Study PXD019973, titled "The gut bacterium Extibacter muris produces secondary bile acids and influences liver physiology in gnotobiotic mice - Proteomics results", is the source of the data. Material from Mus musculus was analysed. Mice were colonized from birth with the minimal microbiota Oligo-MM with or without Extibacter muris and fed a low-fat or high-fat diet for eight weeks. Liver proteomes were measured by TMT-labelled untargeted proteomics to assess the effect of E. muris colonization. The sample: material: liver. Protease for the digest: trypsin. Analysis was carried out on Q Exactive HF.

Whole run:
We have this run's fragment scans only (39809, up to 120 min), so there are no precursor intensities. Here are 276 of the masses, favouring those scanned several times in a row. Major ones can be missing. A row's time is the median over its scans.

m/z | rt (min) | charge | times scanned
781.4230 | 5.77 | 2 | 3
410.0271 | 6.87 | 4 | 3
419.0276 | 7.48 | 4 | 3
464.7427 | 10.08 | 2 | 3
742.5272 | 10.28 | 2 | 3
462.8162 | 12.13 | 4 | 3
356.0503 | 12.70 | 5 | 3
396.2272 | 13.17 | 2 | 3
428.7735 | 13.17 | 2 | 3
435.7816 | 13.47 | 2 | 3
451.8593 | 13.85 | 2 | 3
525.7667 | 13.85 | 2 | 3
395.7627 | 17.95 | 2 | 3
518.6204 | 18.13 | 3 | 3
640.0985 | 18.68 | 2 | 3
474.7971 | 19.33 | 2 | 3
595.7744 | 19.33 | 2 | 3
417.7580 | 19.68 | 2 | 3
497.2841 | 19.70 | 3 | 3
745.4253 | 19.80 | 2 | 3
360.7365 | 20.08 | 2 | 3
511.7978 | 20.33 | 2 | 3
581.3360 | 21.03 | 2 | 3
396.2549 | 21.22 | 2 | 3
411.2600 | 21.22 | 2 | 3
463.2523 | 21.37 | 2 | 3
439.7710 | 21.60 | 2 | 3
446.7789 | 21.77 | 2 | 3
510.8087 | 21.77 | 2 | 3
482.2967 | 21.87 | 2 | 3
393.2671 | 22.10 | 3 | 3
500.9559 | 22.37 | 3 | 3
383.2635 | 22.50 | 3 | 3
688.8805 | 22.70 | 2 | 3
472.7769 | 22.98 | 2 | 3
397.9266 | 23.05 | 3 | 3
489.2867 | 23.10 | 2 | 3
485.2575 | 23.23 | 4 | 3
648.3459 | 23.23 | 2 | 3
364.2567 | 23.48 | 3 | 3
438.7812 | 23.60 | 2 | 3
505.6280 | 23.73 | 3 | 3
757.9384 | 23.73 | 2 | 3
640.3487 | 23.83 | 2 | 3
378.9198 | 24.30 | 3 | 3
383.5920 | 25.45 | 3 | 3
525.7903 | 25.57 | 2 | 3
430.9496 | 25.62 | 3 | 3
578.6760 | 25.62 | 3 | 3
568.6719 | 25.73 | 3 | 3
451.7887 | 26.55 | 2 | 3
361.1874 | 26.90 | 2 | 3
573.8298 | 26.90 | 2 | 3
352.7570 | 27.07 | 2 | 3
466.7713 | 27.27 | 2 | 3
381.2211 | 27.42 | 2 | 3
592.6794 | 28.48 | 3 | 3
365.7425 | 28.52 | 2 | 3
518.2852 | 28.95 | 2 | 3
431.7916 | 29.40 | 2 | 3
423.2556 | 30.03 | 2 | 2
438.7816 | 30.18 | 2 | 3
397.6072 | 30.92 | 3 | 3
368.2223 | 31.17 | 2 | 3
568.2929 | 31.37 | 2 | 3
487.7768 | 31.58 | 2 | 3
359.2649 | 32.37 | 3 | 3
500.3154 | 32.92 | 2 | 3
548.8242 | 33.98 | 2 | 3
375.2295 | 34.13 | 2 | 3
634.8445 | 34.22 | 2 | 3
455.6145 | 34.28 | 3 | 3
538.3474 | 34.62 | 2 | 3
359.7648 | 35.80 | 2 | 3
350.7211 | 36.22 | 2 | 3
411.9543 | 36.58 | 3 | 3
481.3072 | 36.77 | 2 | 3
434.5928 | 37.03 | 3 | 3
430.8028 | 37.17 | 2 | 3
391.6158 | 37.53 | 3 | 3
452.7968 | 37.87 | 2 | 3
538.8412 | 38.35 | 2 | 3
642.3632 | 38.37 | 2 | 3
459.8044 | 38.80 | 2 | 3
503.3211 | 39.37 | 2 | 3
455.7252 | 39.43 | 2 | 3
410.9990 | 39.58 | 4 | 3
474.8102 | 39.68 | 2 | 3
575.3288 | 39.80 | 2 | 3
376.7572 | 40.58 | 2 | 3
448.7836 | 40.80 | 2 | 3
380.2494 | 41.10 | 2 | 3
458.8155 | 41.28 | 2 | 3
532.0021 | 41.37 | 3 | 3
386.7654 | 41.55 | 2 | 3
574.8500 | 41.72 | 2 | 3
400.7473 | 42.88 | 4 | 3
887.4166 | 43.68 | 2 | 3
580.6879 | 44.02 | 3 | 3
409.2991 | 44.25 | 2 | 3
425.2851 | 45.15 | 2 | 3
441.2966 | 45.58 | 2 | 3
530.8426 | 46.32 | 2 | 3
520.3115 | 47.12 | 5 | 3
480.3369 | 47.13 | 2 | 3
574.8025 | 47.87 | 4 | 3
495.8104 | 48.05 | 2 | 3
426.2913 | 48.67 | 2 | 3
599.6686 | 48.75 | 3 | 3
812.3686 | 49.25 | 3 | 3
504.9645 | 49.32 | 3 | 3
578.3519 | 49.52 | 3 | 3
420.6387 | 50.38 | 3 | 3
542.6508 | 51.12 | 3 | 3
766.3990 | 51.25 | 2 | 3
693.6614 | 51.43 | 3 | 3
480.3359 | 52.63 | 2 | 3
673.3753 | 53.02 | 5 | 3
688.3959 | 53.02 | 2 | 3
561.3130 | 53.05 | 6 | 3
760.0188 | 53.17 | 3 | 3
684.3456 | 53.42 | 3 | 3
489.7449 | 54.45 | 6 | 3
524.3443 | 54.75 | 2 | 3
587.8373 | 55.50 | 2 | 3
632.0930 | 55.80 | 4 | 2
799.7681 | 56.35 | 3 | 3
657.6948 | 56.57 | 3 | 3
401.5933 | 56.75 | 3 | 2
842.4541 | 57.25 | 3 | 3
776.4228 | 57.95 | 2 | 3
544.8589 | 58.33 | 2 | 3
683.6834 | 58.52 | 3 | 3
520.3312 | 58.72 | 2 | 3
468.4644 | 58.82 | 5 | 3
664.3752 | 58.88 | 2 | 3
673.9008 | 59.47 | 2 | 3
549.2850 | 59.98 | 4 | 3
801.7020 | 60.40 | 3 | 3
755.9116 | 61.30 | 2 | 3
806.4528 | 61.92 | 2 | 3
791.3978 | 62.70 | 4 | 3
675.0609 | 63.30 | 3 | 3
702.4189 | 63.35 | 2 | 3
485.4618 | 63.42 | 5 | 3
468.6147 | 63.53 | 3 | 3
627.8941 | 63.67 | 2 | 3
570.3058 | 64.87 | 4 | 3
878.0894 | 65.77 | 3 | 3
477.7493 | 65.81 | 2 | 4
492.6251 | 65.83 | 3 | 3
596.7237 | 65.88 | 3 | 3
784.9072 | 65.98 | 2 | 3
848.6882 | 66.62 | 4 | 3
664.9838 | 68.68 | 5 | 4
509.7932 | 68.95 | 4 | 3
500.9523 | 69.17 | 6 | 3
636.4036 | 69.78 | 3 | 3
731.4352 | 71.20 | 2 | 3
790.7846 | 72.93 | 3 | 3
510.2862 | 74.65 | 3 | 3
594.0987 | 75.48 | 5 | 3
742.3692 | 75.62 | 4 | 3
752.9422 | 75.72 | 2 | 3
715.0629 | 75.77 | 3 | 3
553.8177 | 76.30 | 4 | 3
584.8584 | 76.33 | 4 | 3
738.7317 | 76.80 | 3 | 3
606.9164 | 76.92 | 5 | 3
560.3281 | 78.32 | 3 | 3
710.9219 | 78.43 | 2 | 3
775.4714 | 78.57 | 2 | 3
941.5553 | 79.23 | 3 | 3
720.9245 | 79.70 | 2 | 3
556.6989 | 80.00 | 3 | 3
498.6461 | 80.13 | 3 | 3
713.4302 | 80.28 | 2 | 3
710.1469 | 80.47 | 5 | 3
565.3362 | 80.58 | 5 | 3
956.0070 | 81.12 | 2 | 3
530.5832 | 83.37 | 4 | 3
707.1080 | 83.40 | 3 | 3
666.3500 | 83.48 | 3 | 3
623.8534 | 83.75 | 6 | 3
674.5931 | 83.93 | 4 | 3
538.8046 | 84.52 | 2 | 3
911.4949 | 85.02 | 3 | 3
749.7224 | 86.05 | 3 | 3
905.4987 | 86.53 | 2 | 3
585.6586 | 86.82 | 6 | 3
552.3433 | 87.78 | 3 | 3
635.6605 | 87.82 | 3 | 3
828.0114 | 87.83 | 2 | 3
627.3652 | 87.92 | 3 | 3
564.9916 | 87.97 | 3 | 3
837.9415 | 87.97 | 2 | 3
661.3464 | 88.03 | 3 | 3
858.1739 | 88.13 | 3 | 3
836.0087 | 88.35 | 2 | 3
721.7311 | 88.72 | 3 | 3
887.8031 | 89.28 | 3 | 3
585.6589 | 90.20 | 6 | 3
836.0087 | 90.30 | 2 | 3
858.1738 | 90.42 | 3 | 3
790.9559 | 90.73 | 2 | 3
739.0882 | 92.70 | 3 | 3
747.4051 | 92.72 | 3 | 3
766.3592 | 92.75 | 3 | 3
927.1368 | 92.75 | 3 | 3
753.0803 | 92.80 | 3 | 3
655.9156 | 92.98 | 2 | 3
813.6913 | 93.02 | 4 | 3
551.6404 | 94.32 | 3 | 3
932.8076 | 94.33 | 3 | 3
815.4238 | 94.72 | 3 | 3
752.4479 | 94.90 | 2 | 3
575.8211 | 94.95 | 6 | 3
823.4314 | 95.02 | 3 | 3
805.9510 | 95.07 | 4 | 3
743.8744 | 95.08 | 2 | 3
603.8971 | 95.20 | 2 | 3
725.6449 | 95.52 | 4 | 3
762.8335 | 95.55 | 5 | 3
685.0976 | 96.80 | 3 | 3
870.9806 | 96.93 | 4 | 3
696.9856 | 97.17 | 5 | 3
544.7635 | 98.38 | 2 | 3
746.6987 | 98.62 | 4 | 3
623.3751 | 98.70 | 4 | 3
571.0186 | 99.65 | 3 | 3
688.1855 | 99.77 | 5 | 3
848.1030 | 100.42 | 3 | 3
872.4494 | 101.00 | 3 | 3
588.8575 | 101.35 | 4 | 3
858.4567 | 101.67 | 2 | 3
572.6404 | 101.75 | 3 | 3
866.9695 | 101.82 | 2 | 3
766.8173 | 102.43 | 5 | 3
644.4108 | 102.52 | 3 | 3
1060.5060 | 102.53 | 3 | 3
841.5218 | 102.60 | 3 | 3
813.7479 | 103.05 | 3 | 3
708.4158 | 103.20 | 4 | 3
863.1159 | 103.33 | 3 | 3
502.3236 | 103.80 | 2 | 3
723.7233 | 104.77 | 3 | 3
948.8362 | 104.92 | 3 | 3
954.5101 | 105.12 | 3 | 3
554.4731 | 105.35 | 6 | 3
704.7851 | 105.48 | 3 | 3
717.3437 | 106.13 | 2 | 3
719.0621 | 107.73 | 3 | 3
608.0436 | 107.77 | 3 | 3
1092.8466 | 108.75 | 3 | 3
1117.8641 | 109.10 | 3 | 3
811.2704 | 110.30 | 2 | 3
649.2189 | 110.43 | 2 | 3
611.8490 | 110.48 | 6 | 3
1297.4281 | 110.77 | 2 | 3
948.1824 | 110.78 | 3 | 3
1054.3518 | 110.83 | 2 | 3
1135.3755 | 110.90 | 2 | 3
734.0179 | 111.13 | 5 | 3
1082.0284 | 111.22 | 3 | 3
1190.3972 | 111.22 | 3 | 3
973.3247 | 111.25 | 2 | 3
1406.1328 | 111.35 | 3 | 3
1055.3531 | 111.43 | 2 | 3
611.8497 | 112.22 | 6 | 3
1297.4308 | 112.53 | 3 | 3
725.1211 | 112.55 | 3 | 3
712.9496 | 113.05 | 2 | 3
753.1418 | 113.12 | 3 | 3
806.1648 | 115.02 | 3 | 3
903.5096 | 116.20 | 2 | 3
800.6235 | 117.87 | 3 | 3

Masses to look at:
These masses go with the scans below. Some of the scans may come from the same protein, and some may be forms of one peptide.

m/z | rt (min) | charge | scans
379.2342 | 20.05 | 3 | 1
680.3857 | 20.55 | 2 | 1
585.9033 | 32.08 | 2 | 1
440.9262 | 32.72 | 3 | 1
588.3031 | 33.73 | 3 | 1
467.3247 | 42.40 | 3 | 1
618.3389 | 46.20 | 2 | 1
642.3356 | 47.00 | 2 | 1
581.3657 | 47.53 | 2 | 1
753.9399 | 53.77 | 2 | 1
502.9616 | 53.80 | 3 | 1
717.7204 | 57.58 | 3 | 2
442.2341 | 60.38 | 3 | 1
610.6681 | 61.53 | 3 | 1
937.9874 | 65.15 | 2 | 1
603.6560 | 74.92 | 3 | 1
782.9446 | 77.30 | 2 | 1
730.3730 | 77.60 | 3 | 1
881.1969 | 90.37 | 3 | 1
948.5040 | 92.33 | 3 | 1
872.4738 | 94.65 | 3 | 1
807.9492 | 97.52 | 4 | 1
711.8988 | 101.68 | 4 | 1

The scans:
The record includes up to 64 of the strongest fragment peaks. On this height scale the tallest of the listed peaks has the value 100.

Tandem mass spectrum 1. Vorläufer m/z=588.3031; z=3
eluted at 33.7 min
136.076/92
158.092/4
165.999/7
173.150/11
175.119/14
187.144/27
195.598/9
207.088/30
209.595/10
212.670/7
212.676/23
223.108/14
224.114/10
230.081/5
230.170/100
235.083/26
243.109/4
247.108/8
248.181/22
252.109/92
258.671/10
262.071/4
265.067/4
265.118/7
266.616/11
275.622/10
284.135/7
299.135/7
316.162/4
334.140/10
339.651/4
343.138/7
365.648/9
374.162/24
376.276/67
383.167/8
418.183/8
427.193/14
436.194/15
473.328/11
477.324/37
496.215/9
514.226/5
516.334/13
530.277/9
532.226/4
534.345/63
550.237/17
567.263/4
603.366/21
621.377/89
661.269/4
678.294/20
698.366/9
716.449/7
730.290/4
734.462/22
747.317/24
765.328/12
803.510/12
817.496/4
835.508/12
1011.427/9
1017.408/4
Ion assignments: 376.276 = y1 | 477.324 = y2 | 534.345 = y3 | 621.377 = y4 | 734.462 = y5 | 835.508 = y6 | 252.109 = b2 | 436.194 = b4 | 550.237 = b5 | 275.622 = b5²⁺ | 678.294 = b6 | 339.651 = b6²⁺ | 765.328 = b7 | 383.167 = b7²⁺ | 516.334 = y3-H2O | 258.671 = y3-H2O²⁺ | 603.366 = y4-H2O | 716.449 = y5-H2O | 817.496 = y6-H2O | 235.083 = b2-NH3 | 418.183 = b4-H2O | 209.595 = b4-H2O²⁺ | 532.226 = b5-H2O | 266.616 = b5-H2O²⁺ | 661.269 = b6-NH3 | 747.317 = b7-H2O | 374.162 = b7-H2O²⁺ | 1011.427 = b9-H2O | 224.114 = a2 | 243.109 = int(NQ) | 247.108 = int(YT-H2O) | 265.118 = int(YT) | 299.135 = int(NPS) | 427.193 = int(PSNQ) | 514.226 = int(PSNQS) | 136.076 = imm. Y | 230.170 = whole tag
Possible sequences:
  HNPSNQSYTLSGTK(+229.16)	99%
Source protein: Glutaryl-CoA dehydrogenase, mitochondrial (Gcdh, Q60759)

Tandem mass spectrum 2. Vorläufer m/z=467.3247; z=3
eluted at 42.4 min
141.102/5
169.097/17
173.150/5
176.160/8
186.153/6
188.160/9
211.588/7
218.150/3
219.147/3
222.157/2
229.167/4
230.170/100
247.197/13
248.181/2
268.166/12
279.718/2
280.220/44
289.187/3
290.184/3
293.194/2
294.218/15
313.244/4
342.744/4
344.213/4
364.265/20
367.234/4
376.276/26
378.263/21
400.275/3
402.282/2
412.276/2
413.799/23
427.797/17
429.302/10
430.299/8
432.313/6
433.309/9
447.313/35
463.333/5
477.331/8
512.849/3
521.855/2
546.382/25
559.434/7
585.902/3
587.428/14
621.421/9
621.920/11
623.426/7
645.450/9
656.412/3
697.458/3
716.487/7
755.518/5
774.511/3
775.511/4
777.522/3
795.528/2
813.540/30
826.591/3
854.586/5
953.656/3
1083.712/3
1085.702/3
Ion assignments: 376.276 = y1 | 447.313 = y2 | 546.382 = y3 | 645.450 = y4 | 716.487 = y5 | 813.540 = y6 | 587.428 = b1 | 294.218 = b1²⁺ | 342.744 = b2²⁺ | 755.518 = b3 | 378.263 = b3²⁺ | 854.586 = b4 | 427.797 = b4²⁺ | 953.656 = b5 | 477.331 = b5²⁺ | 512.849 = b6²⁺ | 429.302 = y2-H2O | 559.434 = a1 | 826.591 = a4 | 268.166 = int(PAV) | 367.234 = int(PAVV) | 230.170 = whole tag
Possible sequences:
  (+229.16)-K(+229.16)PAVVAK(+229.16)	99%
Source protein: Elongation factor 1-beta (Eef1b, O70251)

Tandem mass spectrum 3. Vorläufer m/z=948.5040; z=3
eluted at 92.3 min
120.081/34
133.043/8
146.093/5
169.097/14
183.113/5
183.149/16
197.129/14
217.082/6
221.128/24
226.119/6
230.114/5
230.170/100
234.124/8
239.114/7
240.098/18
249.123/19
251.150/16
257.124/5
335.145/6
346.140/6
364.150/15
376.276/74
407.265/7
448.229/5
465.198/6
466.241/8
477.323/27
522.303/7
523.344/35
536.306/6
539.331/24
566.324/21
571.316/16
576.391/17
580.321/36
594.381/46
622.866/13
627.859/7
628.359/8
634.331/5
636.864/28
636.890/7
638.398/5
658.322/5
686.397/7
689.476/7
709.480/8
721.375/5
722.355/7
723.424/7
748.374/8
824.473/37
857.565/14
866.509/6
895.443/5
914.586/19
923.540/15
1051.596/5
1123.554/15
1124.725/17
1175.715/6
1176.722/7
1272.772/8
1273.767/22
Ion assignments: 376.276 = y1 | 523.344 = y2 | 594.381 = y3 | 723.424 = y4 | 824.473 = y5 | 923.540 = y6 | 1051.596 = y7 | 251.150 = b2 | 466.241 = b5 | 634.331 = b7 | 748.374 = b8 | 895.443 = b9 | 448.229 = b9²⁺ | 1123.554 = b11 | 230.114 = int(GAT) | 658.322 = int(PANFLD) | 120.081 = imm. F | 230.170 = whole tag
Possible sequences:
  LHGGTPANFLDVGGGATVQQVTEAFK(+229.16)	99%
Source protein: Succinate--CoA ligase [ADP-forming] subunit beta, mitochondrial (Sucla2, Q9Z2I9)

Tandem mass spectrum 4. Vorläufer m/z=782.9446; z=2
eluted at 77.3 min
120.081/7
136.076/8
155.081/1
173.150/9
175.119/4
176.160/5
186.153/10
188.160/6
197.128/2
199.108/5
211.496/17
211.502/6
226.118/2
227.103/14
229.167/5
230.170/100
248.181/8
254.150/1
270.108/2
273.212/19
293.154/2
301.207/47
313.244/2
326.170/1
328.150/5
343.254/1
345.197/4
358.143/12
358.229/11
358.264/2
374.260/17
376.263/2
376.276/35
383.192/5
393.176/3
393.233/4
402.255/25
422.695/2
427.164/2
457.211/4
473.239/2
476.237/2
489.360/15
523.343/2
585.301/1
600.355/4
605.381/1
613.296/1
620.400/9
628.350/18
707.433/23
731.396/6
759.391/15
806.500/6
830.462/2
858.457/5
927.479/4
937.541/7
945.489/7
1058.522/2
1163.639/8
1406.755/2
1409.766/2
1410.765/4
Ion assignments: 376.276 = y1 | 489.360 = y2 | 620.400 = y3 | 707.433 = y4 | 806.500 = y5 | 937.541 = y6 | 1163.639 = y8 | 301.207 = b1 | 402.255 = b2 | 628.350 = b4 | 759.391 = b5 | 858.457 = b6 | 945.489 = b7 | 358.264 = y1-H2O | 927.479 = b7-H2O | 1058.522 = b8-H2O | 273.212 = a1 | 374.260 = a2 | 600.355 = a4 | 731.396 = a5 | 830.462 = a6 | 199.108 = int(TP) | 227.103 = int(PE) | 328.150 = int(TPE) | 358.143 = int(PEM) | 457.211 = int(PEMV) | 230.170 = whole tag
Possible sequences:
  (+229.16)-ATPEMVSMLK(+229.16)	99%
Source protein: Glutaryl-CoA dehydrogenase, mitochondrial (Gcdh, Q60759)

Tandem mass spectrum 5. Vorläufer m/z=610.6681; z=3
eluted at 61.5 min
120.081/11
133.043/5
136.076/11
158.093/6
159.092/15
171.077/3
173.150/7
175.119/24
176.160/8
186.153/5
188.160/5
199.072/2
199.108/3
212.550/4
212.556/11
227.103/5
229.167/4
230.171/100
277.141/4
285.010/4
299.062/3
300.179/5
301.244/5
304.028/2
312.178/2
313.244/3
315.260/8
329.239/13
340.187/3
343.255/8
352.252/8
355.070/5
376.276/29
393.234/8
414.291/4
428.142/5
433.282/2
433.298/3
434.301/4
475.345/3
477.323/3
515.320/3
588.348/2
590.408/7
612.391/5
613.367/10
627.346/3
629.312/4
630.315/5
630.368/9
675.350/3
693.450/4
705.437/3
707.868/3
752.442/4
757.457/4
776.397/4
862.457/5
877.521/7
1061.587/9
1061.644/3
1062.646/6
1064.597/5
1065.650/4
Ion assignments: 175.119 = y1 | 613.367 = y5 | 329.239 = b1 | 515.320 = b2 | 675.350 = b3 | 776.397 = b4 | 158.093 = y1-NH3 | 752.442 = y6-NH3 | 301.244 = a1 | 340.187 = int(PEL) | 120.081 = imm. F | 133.043 = imm. C(cam) | 159.092 = imm. W | 230.171 = whole tag
Possible sequences:
  (+229.16)-VWC(+57.02)TFHRPELVR picked at isotope +1	99%
Source protein: Estradiol 17 beta-dehydrogenase 5 (Akr1c6, P70694)

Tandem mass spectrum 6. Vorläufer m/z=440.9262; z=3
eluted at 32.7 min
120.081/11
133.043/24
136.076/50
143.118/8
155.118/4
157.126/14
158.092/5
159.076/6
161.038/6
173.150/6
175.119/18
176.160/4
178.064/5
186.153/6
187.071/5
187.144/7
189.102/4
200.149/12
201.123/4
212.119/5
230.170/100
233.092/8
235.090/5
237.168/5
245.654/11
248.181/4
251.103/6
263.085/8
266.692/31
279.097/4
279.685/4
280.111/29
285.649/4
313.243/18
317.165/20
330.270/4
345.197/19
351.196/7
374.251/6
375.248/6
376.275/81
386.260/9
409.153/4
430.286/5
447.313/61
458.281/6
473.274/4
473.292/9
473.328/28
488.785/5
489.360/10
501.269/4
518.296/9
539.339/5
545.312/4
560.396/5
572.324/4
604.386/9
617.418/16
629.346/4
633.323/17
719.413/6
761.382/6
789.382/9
Ion assignments: 376.275 = y1 | 447.313 = y2 | 560.396 = y3 | 617.418 = y4 | 518.296 = b2 | 633.323 = b3 | 317.165 = b3²⁺ | 761.382 = b5 | 430.286 = y2-NH3 | 501.269 = b2-NH3 | 133.043 = a1 | 230.170 = whole tag
Possible sequences:
  C(+57.02)K(+229.16)DAGLAK(+229.16)	90%
Source protein: Estradiol 17 beta-dehydrogenase 5 (Akr1c6, P70694) (or a close relative)

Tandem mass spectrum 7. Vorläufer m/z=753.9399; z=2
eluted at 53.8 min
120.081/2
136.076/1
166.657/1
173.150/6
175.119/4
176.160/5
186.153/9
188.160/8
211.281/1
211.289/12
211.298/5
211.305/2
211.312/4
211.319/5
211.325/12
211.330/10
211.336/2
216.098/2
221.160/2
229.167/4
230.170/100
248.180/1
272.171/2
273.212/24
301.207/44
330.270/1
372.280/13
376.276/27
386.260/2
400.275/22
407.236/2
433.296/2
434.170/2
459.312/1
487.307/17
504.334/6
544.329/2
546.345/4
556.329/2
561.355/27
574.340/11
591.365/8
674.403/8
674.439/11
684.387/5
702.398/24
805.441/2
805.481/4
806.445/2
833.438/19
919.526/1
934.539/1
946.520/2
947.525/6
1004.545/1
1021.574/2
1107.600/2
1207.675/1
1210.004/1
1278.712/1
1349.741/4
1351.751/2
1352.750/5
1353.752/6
Ion assignments: 376.276 = y1 | 504.334 = y2 | 561.355 = y3 | 674.439 = y4 | 805.481 = y5 | 1107.600 = y8 | 301.207 = b1 | 400.275 = b2 | 487.307 = b3 | 574.340 = b4 | 702.398 = b5 | 833.438 = b6 | 946.520 = b7 | 544.329 = y3-NH3 | 556.329 = b4-H2O | 684.387 = b5-H2O | 273.212 = a1 | 372.280 = a2 | 459.312 = a3 | 546.345 = a4 | 674.403 = a5 | 805.441 = a6 | 216.098 = int(SQ) | 434.170 = int(SSQM) | 230.170 = whole tag
Possible sequences:
  (+229.16)-AVSSQMIGQK(+229.16)	99%
Source protein: Succinate--CoA ligase [ADP-forming] subunit beta, mitochondrial (Sucla2, Q9Z2I9)

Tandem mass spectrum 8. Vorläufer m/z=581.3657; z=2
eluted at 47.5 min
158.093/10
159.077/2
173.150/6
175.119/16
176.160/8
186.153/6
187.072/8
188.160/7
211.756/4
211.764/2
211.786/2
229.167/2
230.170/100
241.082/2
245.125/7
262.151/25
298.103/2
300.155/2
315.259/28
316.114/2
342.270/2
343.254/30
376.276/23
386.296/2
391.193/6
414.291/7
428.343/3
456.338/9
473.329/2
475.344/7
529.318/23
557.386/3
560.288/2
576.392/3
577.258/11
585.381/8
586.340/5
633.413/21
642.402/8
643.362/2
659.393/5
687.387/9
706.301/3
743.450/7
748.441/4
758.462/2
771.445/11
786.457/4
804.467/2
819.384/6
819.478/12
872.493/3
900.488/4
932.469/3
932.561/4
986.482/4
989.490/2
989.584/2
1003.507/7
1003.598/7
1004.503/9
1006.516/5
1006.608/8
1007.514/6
Ion assignments: 376.276 = y1 | 475.344 = y2 | 576.392 = y3 | 633.413 = y4 | 748.441 = y5 | 819.478 = y6 | 343.254 = b1 | 414.291 = b2 | 529.318 = b3 | 586.340 = b4 | 687.387 = b5 | 786.457 = b6 | 315.259 = a1 | 386.296 = a2 | 659.393 = a5 | 758.462 = a6 | 230.170 = whole tag
Possible sequences:
  (+229.16)-IADGTVK(+229.16)	99%
Source protein: Estradiol 17 beta-dehydrogenase 5 (Akr1c6, P70694)
Looks chimeric with: (+229.16)-LLEGEESR, charge 2, m/z 581.32; its peaks: 175.119 = y1 | 262.151 = y2 | 391.193 = y3 | 456.338 = b2 | 577.258 = y5 | 585.381 = b3 | 642.402 = b4 | 706.301 = y6 | 771.445 = b5 | 819.384 = y7 | 900.488 = b6

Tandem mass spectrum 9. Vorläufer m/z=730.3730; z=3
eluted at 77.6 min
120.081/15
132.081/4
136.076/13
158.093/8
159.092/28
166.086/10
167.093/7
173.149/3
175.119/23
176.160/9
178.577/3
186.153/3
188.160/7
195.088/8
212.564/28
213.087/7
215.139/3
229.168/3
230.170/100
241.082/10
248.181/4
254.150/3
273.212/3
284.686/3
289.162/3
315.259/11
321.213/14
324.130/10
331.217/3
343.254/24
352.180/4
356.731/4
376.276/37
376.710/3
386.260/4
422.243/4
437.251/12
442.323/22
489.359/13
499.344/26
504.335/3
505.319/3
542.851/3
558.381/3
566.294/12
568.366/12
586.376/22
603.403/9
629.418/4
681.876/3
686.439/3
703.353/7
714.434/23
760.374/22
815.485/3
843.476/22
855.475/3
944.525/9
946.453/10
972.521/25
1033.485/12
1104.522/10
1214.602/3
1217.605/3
Ion assignments: 175.119 = y1 | 437.251 = y3 | 566.294 = y4 | 703.353 = y5 | 352.180 = y5²⁺ | 760.374 = y6 | 946.453 = y7 | 1033.485 = y8 | 1104.522 = y9 | 1217.605 = y10 | 343.254 = b1 | 442.323 = b2 | 499.344 = b3 | 586.376 = b4 | 714.434 = b5 | 843.476 = b6 | 972.521 = b7 | 158.093 = y1-NH3 | 568.366 = b4-H2O | 315.259 = a1 | 558.381 = a4 | 686.439 = a5 | 815.485 = a6 | 944.525 = a7 | 167.093 = int(GH-CO) | 195.088 = int(GH) | 324.130 = int(GHE) | 136.076 = imm. Y | 159.092 = imm. W | 230.170 = whole tag
Possible sequences:
  (+229.16)-LVGSQEELASWGHEYVR	90%
Source protein: 26S proteasome non-ATPase regulatory subunit 2 (Psmd2, Q8VDM4)

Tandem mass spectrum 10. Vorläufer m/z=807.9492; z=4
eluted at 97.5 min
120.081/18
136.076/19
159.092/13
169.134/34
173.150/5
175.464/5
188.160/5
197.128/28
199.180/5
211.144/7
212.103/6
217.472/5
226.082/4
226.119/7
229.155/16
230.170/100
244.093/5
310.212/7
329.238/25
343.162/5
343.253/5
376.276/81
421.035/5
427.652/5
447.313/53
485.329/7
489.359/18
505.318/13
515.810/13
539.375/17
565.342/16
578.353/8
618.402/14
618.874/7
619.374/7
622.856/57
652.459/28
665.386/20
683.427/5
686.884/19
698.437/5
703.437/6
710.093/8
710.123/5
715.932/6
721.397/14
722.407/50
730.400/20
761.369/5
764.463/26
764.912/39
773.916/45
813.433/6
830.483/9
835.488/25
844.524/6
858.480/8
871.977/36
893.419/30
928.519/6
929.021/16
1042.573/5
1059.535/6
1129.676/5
Ion assignments: 376.276 = y1 | 447.313 = y2 | 578.353 = y3 | 665.386 = y4 | 722.407 = y5 | 835.488 = y6 | 929.021 = y16²⁺ | 844.524 = b3 | 515.810 = b4²⁺ | 1129.676 = b5 | 565.342 = b5²⁺ | 622.856 = b6²⁺ | 686.884 = b7²⁺ | 730.400 = b8²⁺ | 773.916 = b9²⁺ | 871.977 = b11²⁺ | 928.519 = b12²⁺ | 1042.573 = b14²⁺ | 721.397 = b8-H2O²⁺ | 764.912 = b9-H2O²⁺ | 813.433 = b10-H2O²⁺ | 169.134 = int(PV-CO) | 197.128 = int(PV) | 212.103 = int(NP) | 244.093 = int(DQ) | 310.212 = int(PVL) | 343.162 = int(VDQ) | 159.092 = imm. W | 230.170 = whole tag
Possible sequences:
  (+229.16)-EK(+229.16)QWVDQSSPVLLDNPVLGSMAK(+229.16)	90%
Source protein: Estradiol 17 beta-dehydrogenase 5 (Akr1c6, P70694)

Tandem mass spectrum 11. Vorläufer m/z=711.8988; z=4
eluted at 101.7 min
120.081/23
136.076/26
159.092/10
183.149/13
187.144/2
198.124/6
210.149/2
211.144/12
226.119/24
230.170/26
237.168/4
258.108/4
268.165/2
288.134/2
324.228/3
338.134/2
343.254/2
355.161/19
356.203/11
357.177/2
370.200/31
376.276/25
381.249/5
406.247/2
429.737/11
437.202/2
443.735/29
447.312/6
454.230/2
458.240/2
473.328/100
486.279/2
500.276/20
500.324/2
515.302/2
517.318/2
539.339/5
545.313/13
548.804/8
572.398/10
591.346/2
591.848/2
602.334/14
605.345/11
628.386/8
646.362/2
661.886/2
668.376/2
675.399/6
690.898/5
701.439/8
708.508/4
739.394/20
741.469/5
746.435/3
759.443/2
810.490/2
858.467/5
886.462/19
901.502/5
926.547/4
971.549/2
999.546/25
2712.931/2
Ion assignments: 376.276 = y1 | 473.328 = y2 | 237.168 = y2²⁺ | 572.398 = y3 | 701.439 = y4 | 926.547 = y6 | 343.254 = b1 | 545.313 = b3 | 602.334 = b4 | 739.394 = b5 | 370.200 = b5²⁺ | 886.462 = b6 | 443.735 = b6²⁺ | 999.546 = b7 | 500.276 = b7²⁺ | 548.804 = b8²⁺ | 605.345 = b9²⁺ | 661.886 = b10²⁺ | 406.247 = y5-H2O²⁺ | 971.549 = y16-NH3²⁺ | 517.318 = a3 | 858.467 = a6 | 183.149 = int(IP-CO) | 198.124 = int(PQ-CO) | 211.144 = int(IP) | 226.119 = int(PQ) | 258.108 = int(QE) | 324.228 = int(IPI) | 355.161 = int(PQE) | 357.177 = int(QEV) | 381.249 = int(PILG) | 454.230 = int(PQEV) | 120.081 = imm. F | 136.076 = imm. Y | 230.170 = whole tag
Possible sequences:
  (+229.16)-LSDGHFIPILGFGTYAPQEVPK(+229.16)	99%
Source protein: Estradiol 17 beta-dehydrogenase 5 (Akr1c6, P70694)

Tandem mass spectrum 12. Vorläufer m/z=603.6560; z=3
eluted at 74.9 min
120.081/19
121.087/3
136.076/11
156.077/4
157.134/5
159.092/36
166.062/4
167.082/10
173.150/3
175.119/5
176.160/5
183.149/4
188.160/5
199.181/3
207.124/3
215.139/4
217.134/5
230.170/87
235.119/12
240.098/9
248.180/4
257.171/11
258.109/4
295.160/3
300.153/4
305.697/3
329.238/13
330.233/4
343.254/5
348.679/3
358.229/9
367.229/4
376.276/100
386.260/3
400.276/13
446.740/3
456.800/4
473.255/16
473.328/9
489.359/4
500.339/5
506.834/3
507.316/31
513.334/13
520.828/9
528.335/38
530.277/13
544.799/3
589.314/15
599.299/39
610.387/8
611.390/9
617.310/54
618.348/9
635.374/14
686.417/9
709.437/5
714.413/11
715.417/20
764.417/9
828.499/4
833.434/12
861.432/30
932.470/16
Ion assignments: 376.276 = y1 | 507.316 = y2 | 635.374 = y3 | 764.417 = y4 | 358.229 = b1 | 473.255 = b2 | 530.277 = b3 | 617.310 = b4 | 861.432 = b6 | 932.470 = b7 | 618.348 = y3-NH3 | 599.299 = b4-H2O | 330.233 = a1 | 589.314 = a4 | 833.434 = a6 | 240.098 = int(EQ-H2O) | 258.109 = int(EQ) | 120.081 = imm. F | 230.170 = whole tag
Possible sequences:
  (+229.16)-QDGSPFAIEQMK(+229.16)	99%
Source protein: 3-hydroxyisobutyryl-CoA hydrolase, mitochondrial (Hibch, Q8QZS1)

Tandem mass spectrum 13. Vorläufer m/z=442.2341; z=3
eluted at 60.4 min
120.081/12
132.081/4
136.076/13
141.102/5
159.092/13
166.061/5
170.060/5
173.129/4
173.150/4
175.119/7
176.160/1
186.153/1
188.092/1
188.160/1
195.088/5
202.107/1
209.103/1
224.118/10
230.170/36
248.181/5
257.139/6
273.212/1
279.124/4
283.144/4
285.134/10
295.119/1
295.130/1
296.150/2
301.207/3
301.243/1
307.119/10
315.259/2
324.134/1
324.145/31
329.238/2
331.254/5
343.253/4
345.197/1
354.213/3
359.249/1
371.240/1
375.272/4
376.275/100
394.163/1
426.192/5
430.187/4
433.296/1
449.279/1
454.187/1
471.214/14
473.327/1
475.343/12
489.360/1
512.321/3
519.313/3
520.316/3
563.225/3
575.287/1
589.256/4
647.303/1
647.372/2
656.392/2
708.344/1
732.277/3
Ion assignments: 376.275 = y1 | 475.343 = y2 | 324.145 = b2 | 471.214 = b3 | 359.249 = y1-NH3 | 296.150 = a2 | 257.139 = int(HF-CO) | 285.134 = int(HF) | 563.225 = int(HFYD) | 120.081 = imm. F | 136.076 = imm. Y | 159.092 = imm. W | 230.170 = whole tag
Possible sequences:
  WHFYDTVK(+229.16)	95%
Source protein: Succinate dehydrogenase [ubiquinone] flavoprotein subunit, mitochondrial (Sdha, Q8K2B3)

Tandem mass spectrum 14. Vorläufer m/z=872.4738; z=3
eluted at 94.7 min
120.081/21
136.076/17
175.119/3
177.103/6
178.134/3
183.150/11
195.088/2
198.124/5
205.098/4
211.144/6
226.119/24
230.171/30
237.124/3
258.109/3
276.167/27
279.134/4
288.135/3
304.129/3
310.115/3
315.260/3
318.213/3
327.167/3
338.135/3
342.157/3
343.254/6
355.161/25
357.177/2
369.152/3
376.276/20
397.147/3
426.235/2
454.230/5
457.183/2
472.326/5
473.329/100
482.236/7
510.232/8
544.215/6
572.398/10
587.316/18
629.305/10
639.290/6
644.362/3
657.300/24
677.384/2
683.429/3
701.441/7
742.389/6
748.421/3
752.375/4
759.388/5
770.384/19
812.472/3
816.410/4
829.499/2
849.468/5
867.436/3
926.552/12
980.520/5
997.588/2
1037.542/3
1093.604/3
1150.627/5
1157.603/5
Against scan 11, the neutral mass is about 229.17 Da lighter. Recurring here: that scan's y1, y2, y3, y4 and y6. Shifted by that mass: scan 11's b5 to 510.232, b6 to 657.300, b7 to 770.384.
Ion assignments: 376.276 = y1 | 473.329 = y2 | 572.398 = y3 | 701.441 = y4 | 829.499 = y5 | 926.552 = y6 | 997.588 = y7 | 510.232 = b5 | 657.300 = b6 | 770.384 = b7 | 867.436 = b8 | 980.520 = b9 | 1093.604 = b10 | 1150.627 = b11 | 683.429 = y4-H2O | 812.472 = y5-NH3 | 355.161 = b4-H2O | 639.290 = b6-H2O | 752.375 = b7-H2O | 482.236 = a5 | 629.305 = a6 | 742.389 = a7 | 177.103 = int(GF-CO) | 183.150 = int(IP-CO) | 195.088 = int(GH) | 198.124 = int(PQ-CO) | 205.098 = int(GF) | 211.144 = int(IP) | 226.119 = int(PQ) | 258.109 = int(QE) | 310.115 = int(DGH) | 342.157 = int(GHF) | 357.177 = int(QEV) | 397.147 = int(SDGH) | 454.230 = int(PQEV) | 457.183 = int(DGHF) | 120.081 = imm. F | 136.076 = imm. Y | 230.171 = whole tag
Possible sequences:
  LSDGHFIPILGFGTYAPQEVPK(+229.16)	99%
Source protein: Estradiol 17 beta-dehydrogenase 5 (Akr1c6, P70694)

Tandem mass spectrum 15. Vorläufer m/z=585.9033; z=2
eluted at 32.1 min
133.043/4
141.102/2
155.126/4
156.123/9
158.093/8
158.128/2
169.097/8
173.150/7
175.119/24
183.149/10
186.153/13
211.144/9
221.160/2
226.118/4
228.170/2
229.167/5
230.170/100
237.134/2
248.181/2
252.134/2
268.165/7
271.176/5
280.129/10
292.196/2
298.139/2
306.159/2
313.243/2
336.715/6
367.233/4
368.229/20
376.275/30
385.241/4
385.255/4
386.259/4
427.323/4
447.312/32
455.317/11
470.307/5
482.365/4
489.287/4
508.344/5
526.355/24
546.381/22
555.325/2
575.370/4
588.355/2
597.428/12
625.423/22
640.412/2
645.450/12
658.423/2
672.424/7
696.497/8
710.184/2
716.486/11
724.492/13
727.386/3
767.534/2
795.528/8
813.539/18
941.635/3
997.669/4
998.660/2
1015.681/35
Against scan 2, the neutral mass is about 229.16 Da lighter. The peaks in common include scan 2's y1, y2, y3, y4, y5 and y6. Moved by the same mass: that scan's b3 to 526.355, b4 to 625.423, b5 to 724.492.
Ion assignments: 376.275 = y1 | 447.312 = y2 | 546.381 = y3 | 645.450 = y4 | 716.486 = y5 | 813.539 = y6 | 455.317 = b2 | 526.355 = b3 | 625.423 = b4 | 724.492 = b5 | 795.528 = b6 | 508.344 = b3-H2O | 427.323 = a2 | 597.428 = a4 | 696.497 = a5 | 767.534 = a6 | 268.165 = int(PAV) | 367.233 = int(PAVV) | 230.170 = whole tag
Possible sequences:
  K(+229.16)PAVVAK(+229.16)	85%
Source protein: Elongation factor 1-beta (Eef1b, O70251)

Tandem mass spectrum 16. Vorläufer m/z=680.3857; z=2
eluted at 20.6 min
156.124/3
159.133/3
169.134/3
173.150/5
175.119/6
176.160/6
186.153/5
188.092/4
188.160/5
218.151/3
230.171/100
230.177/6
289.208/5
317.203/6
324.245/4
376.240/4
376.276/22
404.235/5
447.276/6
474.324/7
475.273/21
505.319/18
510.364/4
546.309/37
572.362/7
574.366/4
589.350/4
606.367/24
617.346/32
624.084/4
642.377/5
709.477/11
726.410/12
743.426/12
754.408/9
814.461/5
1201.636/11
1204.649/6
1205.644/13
Ion assignments: 376.276 = y1 | 505.319 = y2 | 606.367 = y3 | 743.426 = y4 | 814.461 = y5 | 317.203 = b1 | 404.235 = b2 | 475.273 = b3 | 546.309 = b4 | 617.346 = b5 | 754.408 = b6 | 289.208 = a1 | 376.240 = a2 | 447.276 = a3 | 589.350 = a5 | 726.410 = a6 | 230.171 = whole tag
Possible sequences:
  (+229.16)-SSAAAHTEK(+229.16)	99%
Source protein: Glutaryl-CoA dehydrogenase, mitochondrial (Gcdh, Q60759)

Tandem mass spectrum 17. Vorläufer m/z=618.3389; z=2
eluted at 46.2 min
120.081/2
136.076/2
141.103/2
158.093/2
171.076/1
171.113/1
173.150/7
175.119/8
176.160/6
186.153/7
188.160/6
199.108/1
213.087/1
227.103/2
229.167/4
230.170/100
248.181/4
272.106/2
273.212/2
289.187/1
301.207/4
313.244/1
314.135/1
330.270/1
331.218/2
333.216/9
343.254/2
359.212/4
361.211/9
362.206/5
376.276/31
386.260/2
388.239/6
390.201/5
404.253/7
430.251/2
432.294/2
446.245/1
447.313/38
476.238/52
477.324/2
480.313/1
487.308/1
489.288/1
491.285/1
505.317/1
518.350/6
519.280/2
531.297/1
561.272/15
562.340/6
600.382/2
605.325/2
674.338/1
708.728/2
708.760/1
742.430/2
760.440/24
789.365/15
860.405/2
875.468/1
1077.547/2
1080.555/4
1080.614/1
Ion assignments: 376.276 = y1 | 447.313 = y2 | 562.340 = y3 | 760.440 = y5 | 875.468 = y6 | 361.211 = b1 | 476.238 = b2 | 674.338 = b4 | 789.365 = b5 | 860.405 = b6 | 742.430 = y5-H2O | 333.216 = a1 | 171.113 = int(PT-CO) | 199.108 = int(PT) | 213.087 = int(DP) | 314.135 = int(DPT) | 230.170 = whole tag
Possible sequences:
  (+229.16)-MDPTDAK(+229.16)	99%
Source protein: Hsp90 co-chaperone Cdc37 (Cdc37, Q61081)

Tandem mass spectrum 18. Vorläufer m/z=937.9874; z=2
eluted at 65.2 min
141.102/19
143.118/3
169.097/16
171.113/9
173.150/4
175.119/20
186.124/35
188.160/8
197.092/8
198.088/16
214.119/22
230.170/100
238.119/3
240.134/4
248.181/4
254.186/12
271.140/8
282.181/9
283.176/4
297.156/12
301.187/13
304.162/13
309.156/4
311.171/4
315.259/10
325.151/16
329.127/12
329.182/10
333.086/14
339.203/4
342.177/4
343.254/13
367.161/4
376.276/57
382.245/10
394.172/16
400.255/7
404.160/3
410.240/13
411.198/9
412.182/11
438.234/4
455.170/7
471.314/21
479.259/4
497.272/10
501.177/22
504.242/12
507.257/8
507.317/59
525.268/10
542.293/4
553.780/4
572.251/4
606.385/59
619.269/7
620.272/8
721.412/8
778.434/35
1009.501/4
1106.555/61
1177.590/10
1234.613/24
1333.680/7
Ion assignments: 376.276 = y1 | 507.317 = y2 | 606.385 = y3 | 721.412 = y4 | 778.434 = y5 | 1009.501 = y7 | 1106.555 = y8 | 553.780 = y8²⁺ | 1177.590 = y9 | 1234.613 = y10 | 1333.680 = y11 | 214.119 = b2 | 271.140 = b3 | 542.293 = b6 | 197.092 = b2-NH3 | 411.198 = b5-H2O | 412.182 = b5-NH3 | 525.268 = b6-NH3 | 186.124 = a2 | 141.102 = int(AP-CO) | 143.118 = int(GL-CO) | 169.097 = int(AP) | 171.113 = int(GL) | 240.134 = int(APA) | 297.156 = int(GAPA) | 329.127 = int(PAC(+57.02)) | 329.182 = int(GTGL) | 333.086 = int(C(+57.02)GD) | 501.177 = int(PAC(+57.02)GD) | 230.170 = whole tag
Possible sequences:
  NVGTGLVGAPAC(+57.02)GDVMK(+229.16)	99%
Source protein: Iron-sulfur cluster assembly enzyme ISCU (Iscu, Q9D7P6)

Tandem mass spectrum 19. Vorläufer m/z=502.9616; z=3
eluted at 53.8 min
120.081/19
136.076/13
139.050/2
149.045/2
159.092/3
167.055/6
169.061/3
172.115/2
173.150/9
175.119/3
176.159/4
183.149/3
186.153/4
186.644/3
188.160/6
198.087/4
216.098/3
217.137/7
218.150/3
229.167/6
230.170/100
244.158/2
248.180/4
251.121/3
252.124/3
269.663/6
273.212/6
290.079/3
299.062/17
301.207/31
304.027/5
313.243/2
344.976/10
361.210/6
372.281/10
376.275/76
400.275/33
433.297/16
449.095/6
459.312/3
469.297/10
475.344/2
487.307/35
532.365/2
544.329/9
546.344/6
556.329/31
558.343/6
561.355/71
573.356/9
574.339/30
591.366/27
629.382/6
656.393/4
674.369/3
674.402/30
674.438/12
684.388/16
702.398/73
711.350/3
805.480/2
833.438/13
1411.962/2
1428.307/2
Same neutral mass as scan 7, in a different charge state and at about the same time. Recurring here: that scan's b3, b4, b5, b6, y1, y3, y4 and y5.
Ion assignments: 376.275 = y1 | 561.355 = y3 | 674.438 = y4 | 805.480 = y5 | 301.207 = b1 | 400.275 = b2 | 487.307 = b3 | 574.339 = b4 | 702.398 = b5 | 833.438 = b6 | 244.158 = y2-NH3²⁺ | 544.329 = y3-NH3 | 469.297 = b3-H2O | 556.329 = b4-H2O | 684.388 = b5-H2O | 273.212 = a1 | 372.281 = a2 | 459.312 = a3 | 546.344 = a4 | 674.402 = a5 | 198.087 = int(SQ-H2O) | 216.098 = int(SQ) | 230.170 = whole tag
Possible sequences:
  (+229.16)-AVSSQMIGQK(+229.16)	98%
Source protein: Succinate--CoA ligase [ADP-forming] subunit beta, mitochondrial (Sucla2, Q9Z2I9)

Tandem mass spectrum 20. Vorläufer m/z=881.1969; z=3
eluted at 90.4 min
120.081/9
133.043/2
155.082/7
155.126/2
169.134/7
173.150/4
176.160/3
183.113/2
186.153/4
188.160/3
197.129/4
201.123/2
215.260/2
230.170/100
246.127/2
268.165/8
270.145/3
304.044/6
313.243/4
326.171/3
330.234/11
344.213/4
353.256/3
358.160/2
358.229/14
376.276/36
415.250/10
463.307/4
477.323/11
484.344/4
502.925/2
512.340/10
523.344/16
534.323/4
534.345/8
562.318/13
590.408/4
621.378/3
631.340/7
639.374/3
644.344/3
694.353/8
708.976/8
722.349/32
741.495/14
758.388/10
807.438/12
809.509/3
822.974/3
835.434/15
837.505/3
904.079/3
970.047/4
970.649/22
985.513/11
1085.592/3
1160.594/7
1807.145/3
Ion assignments: 376.276 = y1 | 477.323 = y2 | 590.408 = y3 | 970.649 = y7 | 741.495 = y10²⁺ | 1807.145 = y13 | 904.079 = y13²⁺ | 358.229 = b1 | 415.250 = b2 | 562.318 = b3 | 722.349 = b4 | 835.434 = b5 | 1160.594 = b8 | 970.047 = b14²⁺ | 330.234 = a1 | 534.323 = a3 | 694.353 = a4 | 807.438 = a5 | 155.082 = int(PG) | 169.134 = int(PV-CO) | 197.129 = int(PV) | 268.165 = int(PGL) | 326.171 = int(PVE) | 512.340 = int(PGK(+229.16)) | 837.505 = int(PVEPGK(+229.16)) | 120.081 = imm. F | 133.043 = imm. C(cam) | 230.170 = whole tag
Possible sequences:
  (+229.16)-QGFC(+57.02)IPVEPGK(+229.16)PGLLLTK(+229.16)	99%
Source protein: Long-chain fatty acid transport protein 5 (Slc27a5, Q4LDG0)

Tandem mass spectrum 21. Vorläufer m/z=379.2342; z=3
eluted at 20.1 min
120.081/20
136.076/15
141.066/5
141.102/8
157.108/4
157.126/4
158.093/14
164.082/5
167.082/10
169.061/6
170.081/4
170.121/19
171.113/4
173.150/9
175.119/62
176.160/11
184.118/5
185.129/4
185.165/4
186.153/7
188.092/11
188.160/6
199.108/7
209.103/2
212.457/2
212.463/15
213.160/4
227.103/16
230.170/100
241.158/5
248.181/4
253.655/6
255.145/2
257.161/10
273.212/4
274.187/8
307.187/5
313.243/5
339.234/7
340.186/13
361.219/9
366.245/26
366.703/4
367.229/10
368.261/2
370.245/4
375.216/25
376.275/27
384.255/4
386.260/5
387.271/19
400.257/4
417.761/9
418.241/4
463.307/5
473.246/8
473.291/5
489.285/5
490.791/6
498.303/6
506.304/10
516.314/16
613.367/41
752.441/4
Ion assignments: 175.119 = y1 | 274.187 = y2 | 387.271 = y3 | 516.314 = y4 | 613.367 = y5 | 307.187 = y5²⁺ | 367.229 = b1 | 184.118 = b1²⁺ | 375.216 = b4²⁺ | 157.108 = y1-H2O | 158.093 = y1-NH3 | 257.161 = y2-NH3 | 370.245 = y3-NH3 | 498.303 = y4-H2O | 752.441 = y6-NH3 | 506.304 = b2-NH3 | 253.655 = b2-NH3²⁺ | 366.703 = b4-NH3²⁺ | 339.234 = a1 | 340.186 = int(PEL) | 230.170 = whole tag
Possible sequences:
  (+229.16)-HRPELVR	99%
Source protein: Estradiol 17 beta-dehydrogenase 5 (Akr1c6, P70694) (or a close relative)

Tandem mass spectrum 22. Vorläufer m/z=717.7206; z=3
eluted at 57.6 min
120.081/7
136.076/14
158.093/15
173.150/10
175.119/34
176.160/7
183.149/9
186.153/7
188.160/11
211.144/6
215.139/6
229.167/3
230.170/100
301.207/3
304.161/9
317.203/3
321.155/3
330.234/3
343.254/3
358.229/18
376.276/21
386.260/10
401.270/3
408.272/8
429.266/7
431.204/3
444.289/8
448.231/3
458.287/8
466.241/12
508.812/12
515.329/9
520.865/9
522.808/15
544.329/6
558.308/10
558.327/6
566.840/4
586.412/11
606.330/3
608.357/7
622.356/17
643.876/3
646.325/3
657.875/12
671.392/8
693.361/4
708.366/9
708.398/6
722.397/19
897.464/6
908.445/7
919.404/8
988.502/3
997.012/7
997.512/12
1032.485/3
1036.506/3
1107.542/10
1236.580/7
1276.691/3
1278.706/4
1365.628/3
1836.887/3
Ion assignments: 175.119 = y1 | 466.241 = y3 | 708.366 = y5 | 908.445 = y7 | 1036.506 = y8 | 1107.542 = y9 | 1236.580 = y10 | 1365.628 = y11 | 897.464 = y13²⁺ | 358.229 = b1 | 429.266 = b2 | 458.287 = b4²⁺ | 522.808 = b5²⁺ | 558.327 = b6²⁺ | 622.356 = b7²⁺ | 657.875 = b8²⁺ | 722.397 = b9²⁺ | 158.093 = y1-NH3 | 321.155 = y2-NH3 | 448.231 = y3-H2O | 330.234 = a1 | 401.270 = a2 | 136.076 = imm. Y | 230.170 = whole tag
Possible sequences:
  (+229.16)-QAK(+229.16)EEAQAEIEQYR	99%
Source protein: V-type proton ATPase subunit G 1 (Atp6v1g1, Q9CR51)

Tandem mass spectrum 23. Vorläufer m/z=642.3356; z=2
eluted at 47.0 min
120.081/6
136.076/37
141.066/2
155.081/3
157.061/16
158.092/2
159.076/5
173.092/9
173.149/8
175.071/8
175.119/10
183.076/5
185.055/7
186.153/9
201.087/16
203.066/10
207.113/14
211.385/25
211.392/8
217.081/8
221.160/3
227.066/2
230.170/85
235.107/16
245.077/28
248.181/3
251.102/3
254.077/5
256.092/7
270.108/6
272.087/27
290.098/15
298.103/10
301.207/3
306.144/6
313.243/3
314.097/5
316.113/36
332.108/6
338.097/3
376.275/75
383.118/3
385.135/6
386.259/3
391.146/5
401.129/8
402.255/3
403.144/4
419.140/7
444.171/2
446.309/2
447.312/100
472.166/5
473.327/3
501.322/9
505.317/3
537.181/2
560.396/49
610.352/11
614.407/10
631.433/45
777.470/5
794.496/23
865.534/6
Ion assignments: 376.275 = y1 | 447.312 = y2 | 560.396 = y3 | 631.433 = y4 | 794.496 = y5 | 865.534 = y6 | 175.071 = b2 | 290.098 = b3 | 419.140 = b4 | 614.407 = y4-NH3 | 777.470 = y5-NH3 | 157.061 = b2-H2O | 272.087 = b3-H2O | 401.129 = b4-H2O | 472.166 = b5-H2O | 391.146 = a4 | 173.092 = int(EA-CO) | 183.076 = int(EA-H2O) | 185.055 = int(SD-H2O) | 201.087 = int(EA) | 203.066 = int(SD) | 207.113 = int(AY-CO) | 217.081 = int(DE-CO) | 227.066 = int(DE-H2O) | 235.107 = int(AY) | 245.077 = int(DE) | 298.103 = int(DEA-H2O) | 306.144 = int(AYA) | 314.097 = int(SDE-H2O) | 316.113 = int(DEA) | 332.108 = int(SDE) | 403.144 = int(SDEA) | 136.076 = imm. Y | 230.170 = whole tag
Possible sequences:
  SSDEAYAIAK(+229.16)	99%
Source protein: Succinate--CoA ligase [ADP-forming] subunit beta, mitochondrial (Sucla2, Q9Z2I9)

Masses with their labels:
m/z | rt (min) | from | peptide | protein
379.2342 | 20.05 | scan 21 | (+229.16)-HRPELVR | Akr1c6 (or a close relative)
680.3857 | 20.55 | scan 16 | (+229.16)-SSAAAHTEK(+229.16) | Gcdh
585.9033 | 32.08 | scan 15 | K(+229.16)PAVVAK(+229.16) | Eef1b
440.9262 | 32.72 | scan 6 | C(+57.02)K(+229.16)DAGLAK(+229.16) | Akr1c6 (or a close relative)
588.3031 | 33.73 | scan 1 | HNPSNQSYTLSGTK(+229.16) | Gcdh
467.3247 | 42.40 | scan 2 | (+229.16)-K(+229.16)PAVVAK(+229.16) | Eef1b
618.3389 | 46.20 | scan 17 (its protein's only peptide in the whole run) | (+229.16)-MDPTDAK(+229.16) | Cdc37 (rests on one peptide)
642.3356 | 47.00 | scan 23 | SSDEAYAIAK(+229.16) | Sucla2
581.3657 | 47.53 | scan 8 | (+229.16)-IADGTVK(+229.16) | Akr1c6
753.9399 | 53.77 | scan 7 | (+229.16)-AVSSQMIGQK(+229.16) | Sucla2
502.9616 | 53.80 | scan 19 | (+229.16)-AVSSQMIGQK(+229.16) | Sucla2
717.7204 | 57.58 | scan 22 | (+229.16)-QAK(+229.16)EEAQAEIEQYR | Atp6v1g1
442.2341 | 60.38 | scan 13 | WHFYDTVK(+229.16) | Sdha
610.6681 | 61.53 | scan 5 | (+229.16)-VWC(+57.02)TFHRPELVR picked at isotope +1 | Akr1c6
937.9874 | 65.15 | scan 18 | NVGTGLVGAPAC(+57.02)GDVMK(+229.16) | Iscu
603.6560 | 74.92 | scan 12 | (+229.16)-QDGSPFAIEQMK(+229.16) | Hibch
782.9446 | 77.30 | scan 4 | (+229.16)-ATPEMVSMLK(+229.16) | Gcdh
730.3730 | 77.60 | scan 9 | (+229.16)-LVGSQEELASWGHEYVR | Psmd2
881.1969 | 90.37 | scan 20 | (+229.16)-QGFC(+57.02)IPVEPGK(+229.16)PGLLLTK(+229.16) | Slc27a5
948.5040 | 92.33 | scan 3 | LHGGTPANFLDVGGGATVQQVTEAFK(+229.16) | Sucla2
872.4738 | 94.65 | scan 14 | LSDGHFIPILGFGTYAPQEVPK(+229.16) | Akr1c6
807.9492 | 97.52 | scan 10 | (+229.16)-EK(+229.16)QWVDQSSPVLLDNPVLGSMAK(+229.16) | Akr1c6
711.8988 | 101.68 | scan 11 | (+229.16)-LSDGHFIPILGFGTYAPQEVPK(+229.16) | Akr1c6

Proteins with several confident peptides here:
- Scans 1, 4 and 16: 3 peptides of Glutaryl-CoA dehydrogenase, mitochondrial (Gcdh, Q60759). These scans cover residues 27-35, 197-210 and 362-371 of its 438 residues.
- Scans 3, 7, 19 and 23: 3 peptides of Succinate--CoA ligase [ADP-forming] subunit beta, mitochondrial (Sucla2, Q9Z2I9). These scans cover residues 79-88, 130-139 and 337-362 of its 463 residues.
- Scans 5, 6, 8, 10, 11, 14 and 21: 6 peptides of Estradiol 17 beta-dehydrogenase 5 (Akr1c6, P70694). These scans cover residues 10-31, 69-75, 85-96, 154-161 and 224-246 of its 323 residues. 2 of the peptides could also come from a close relative.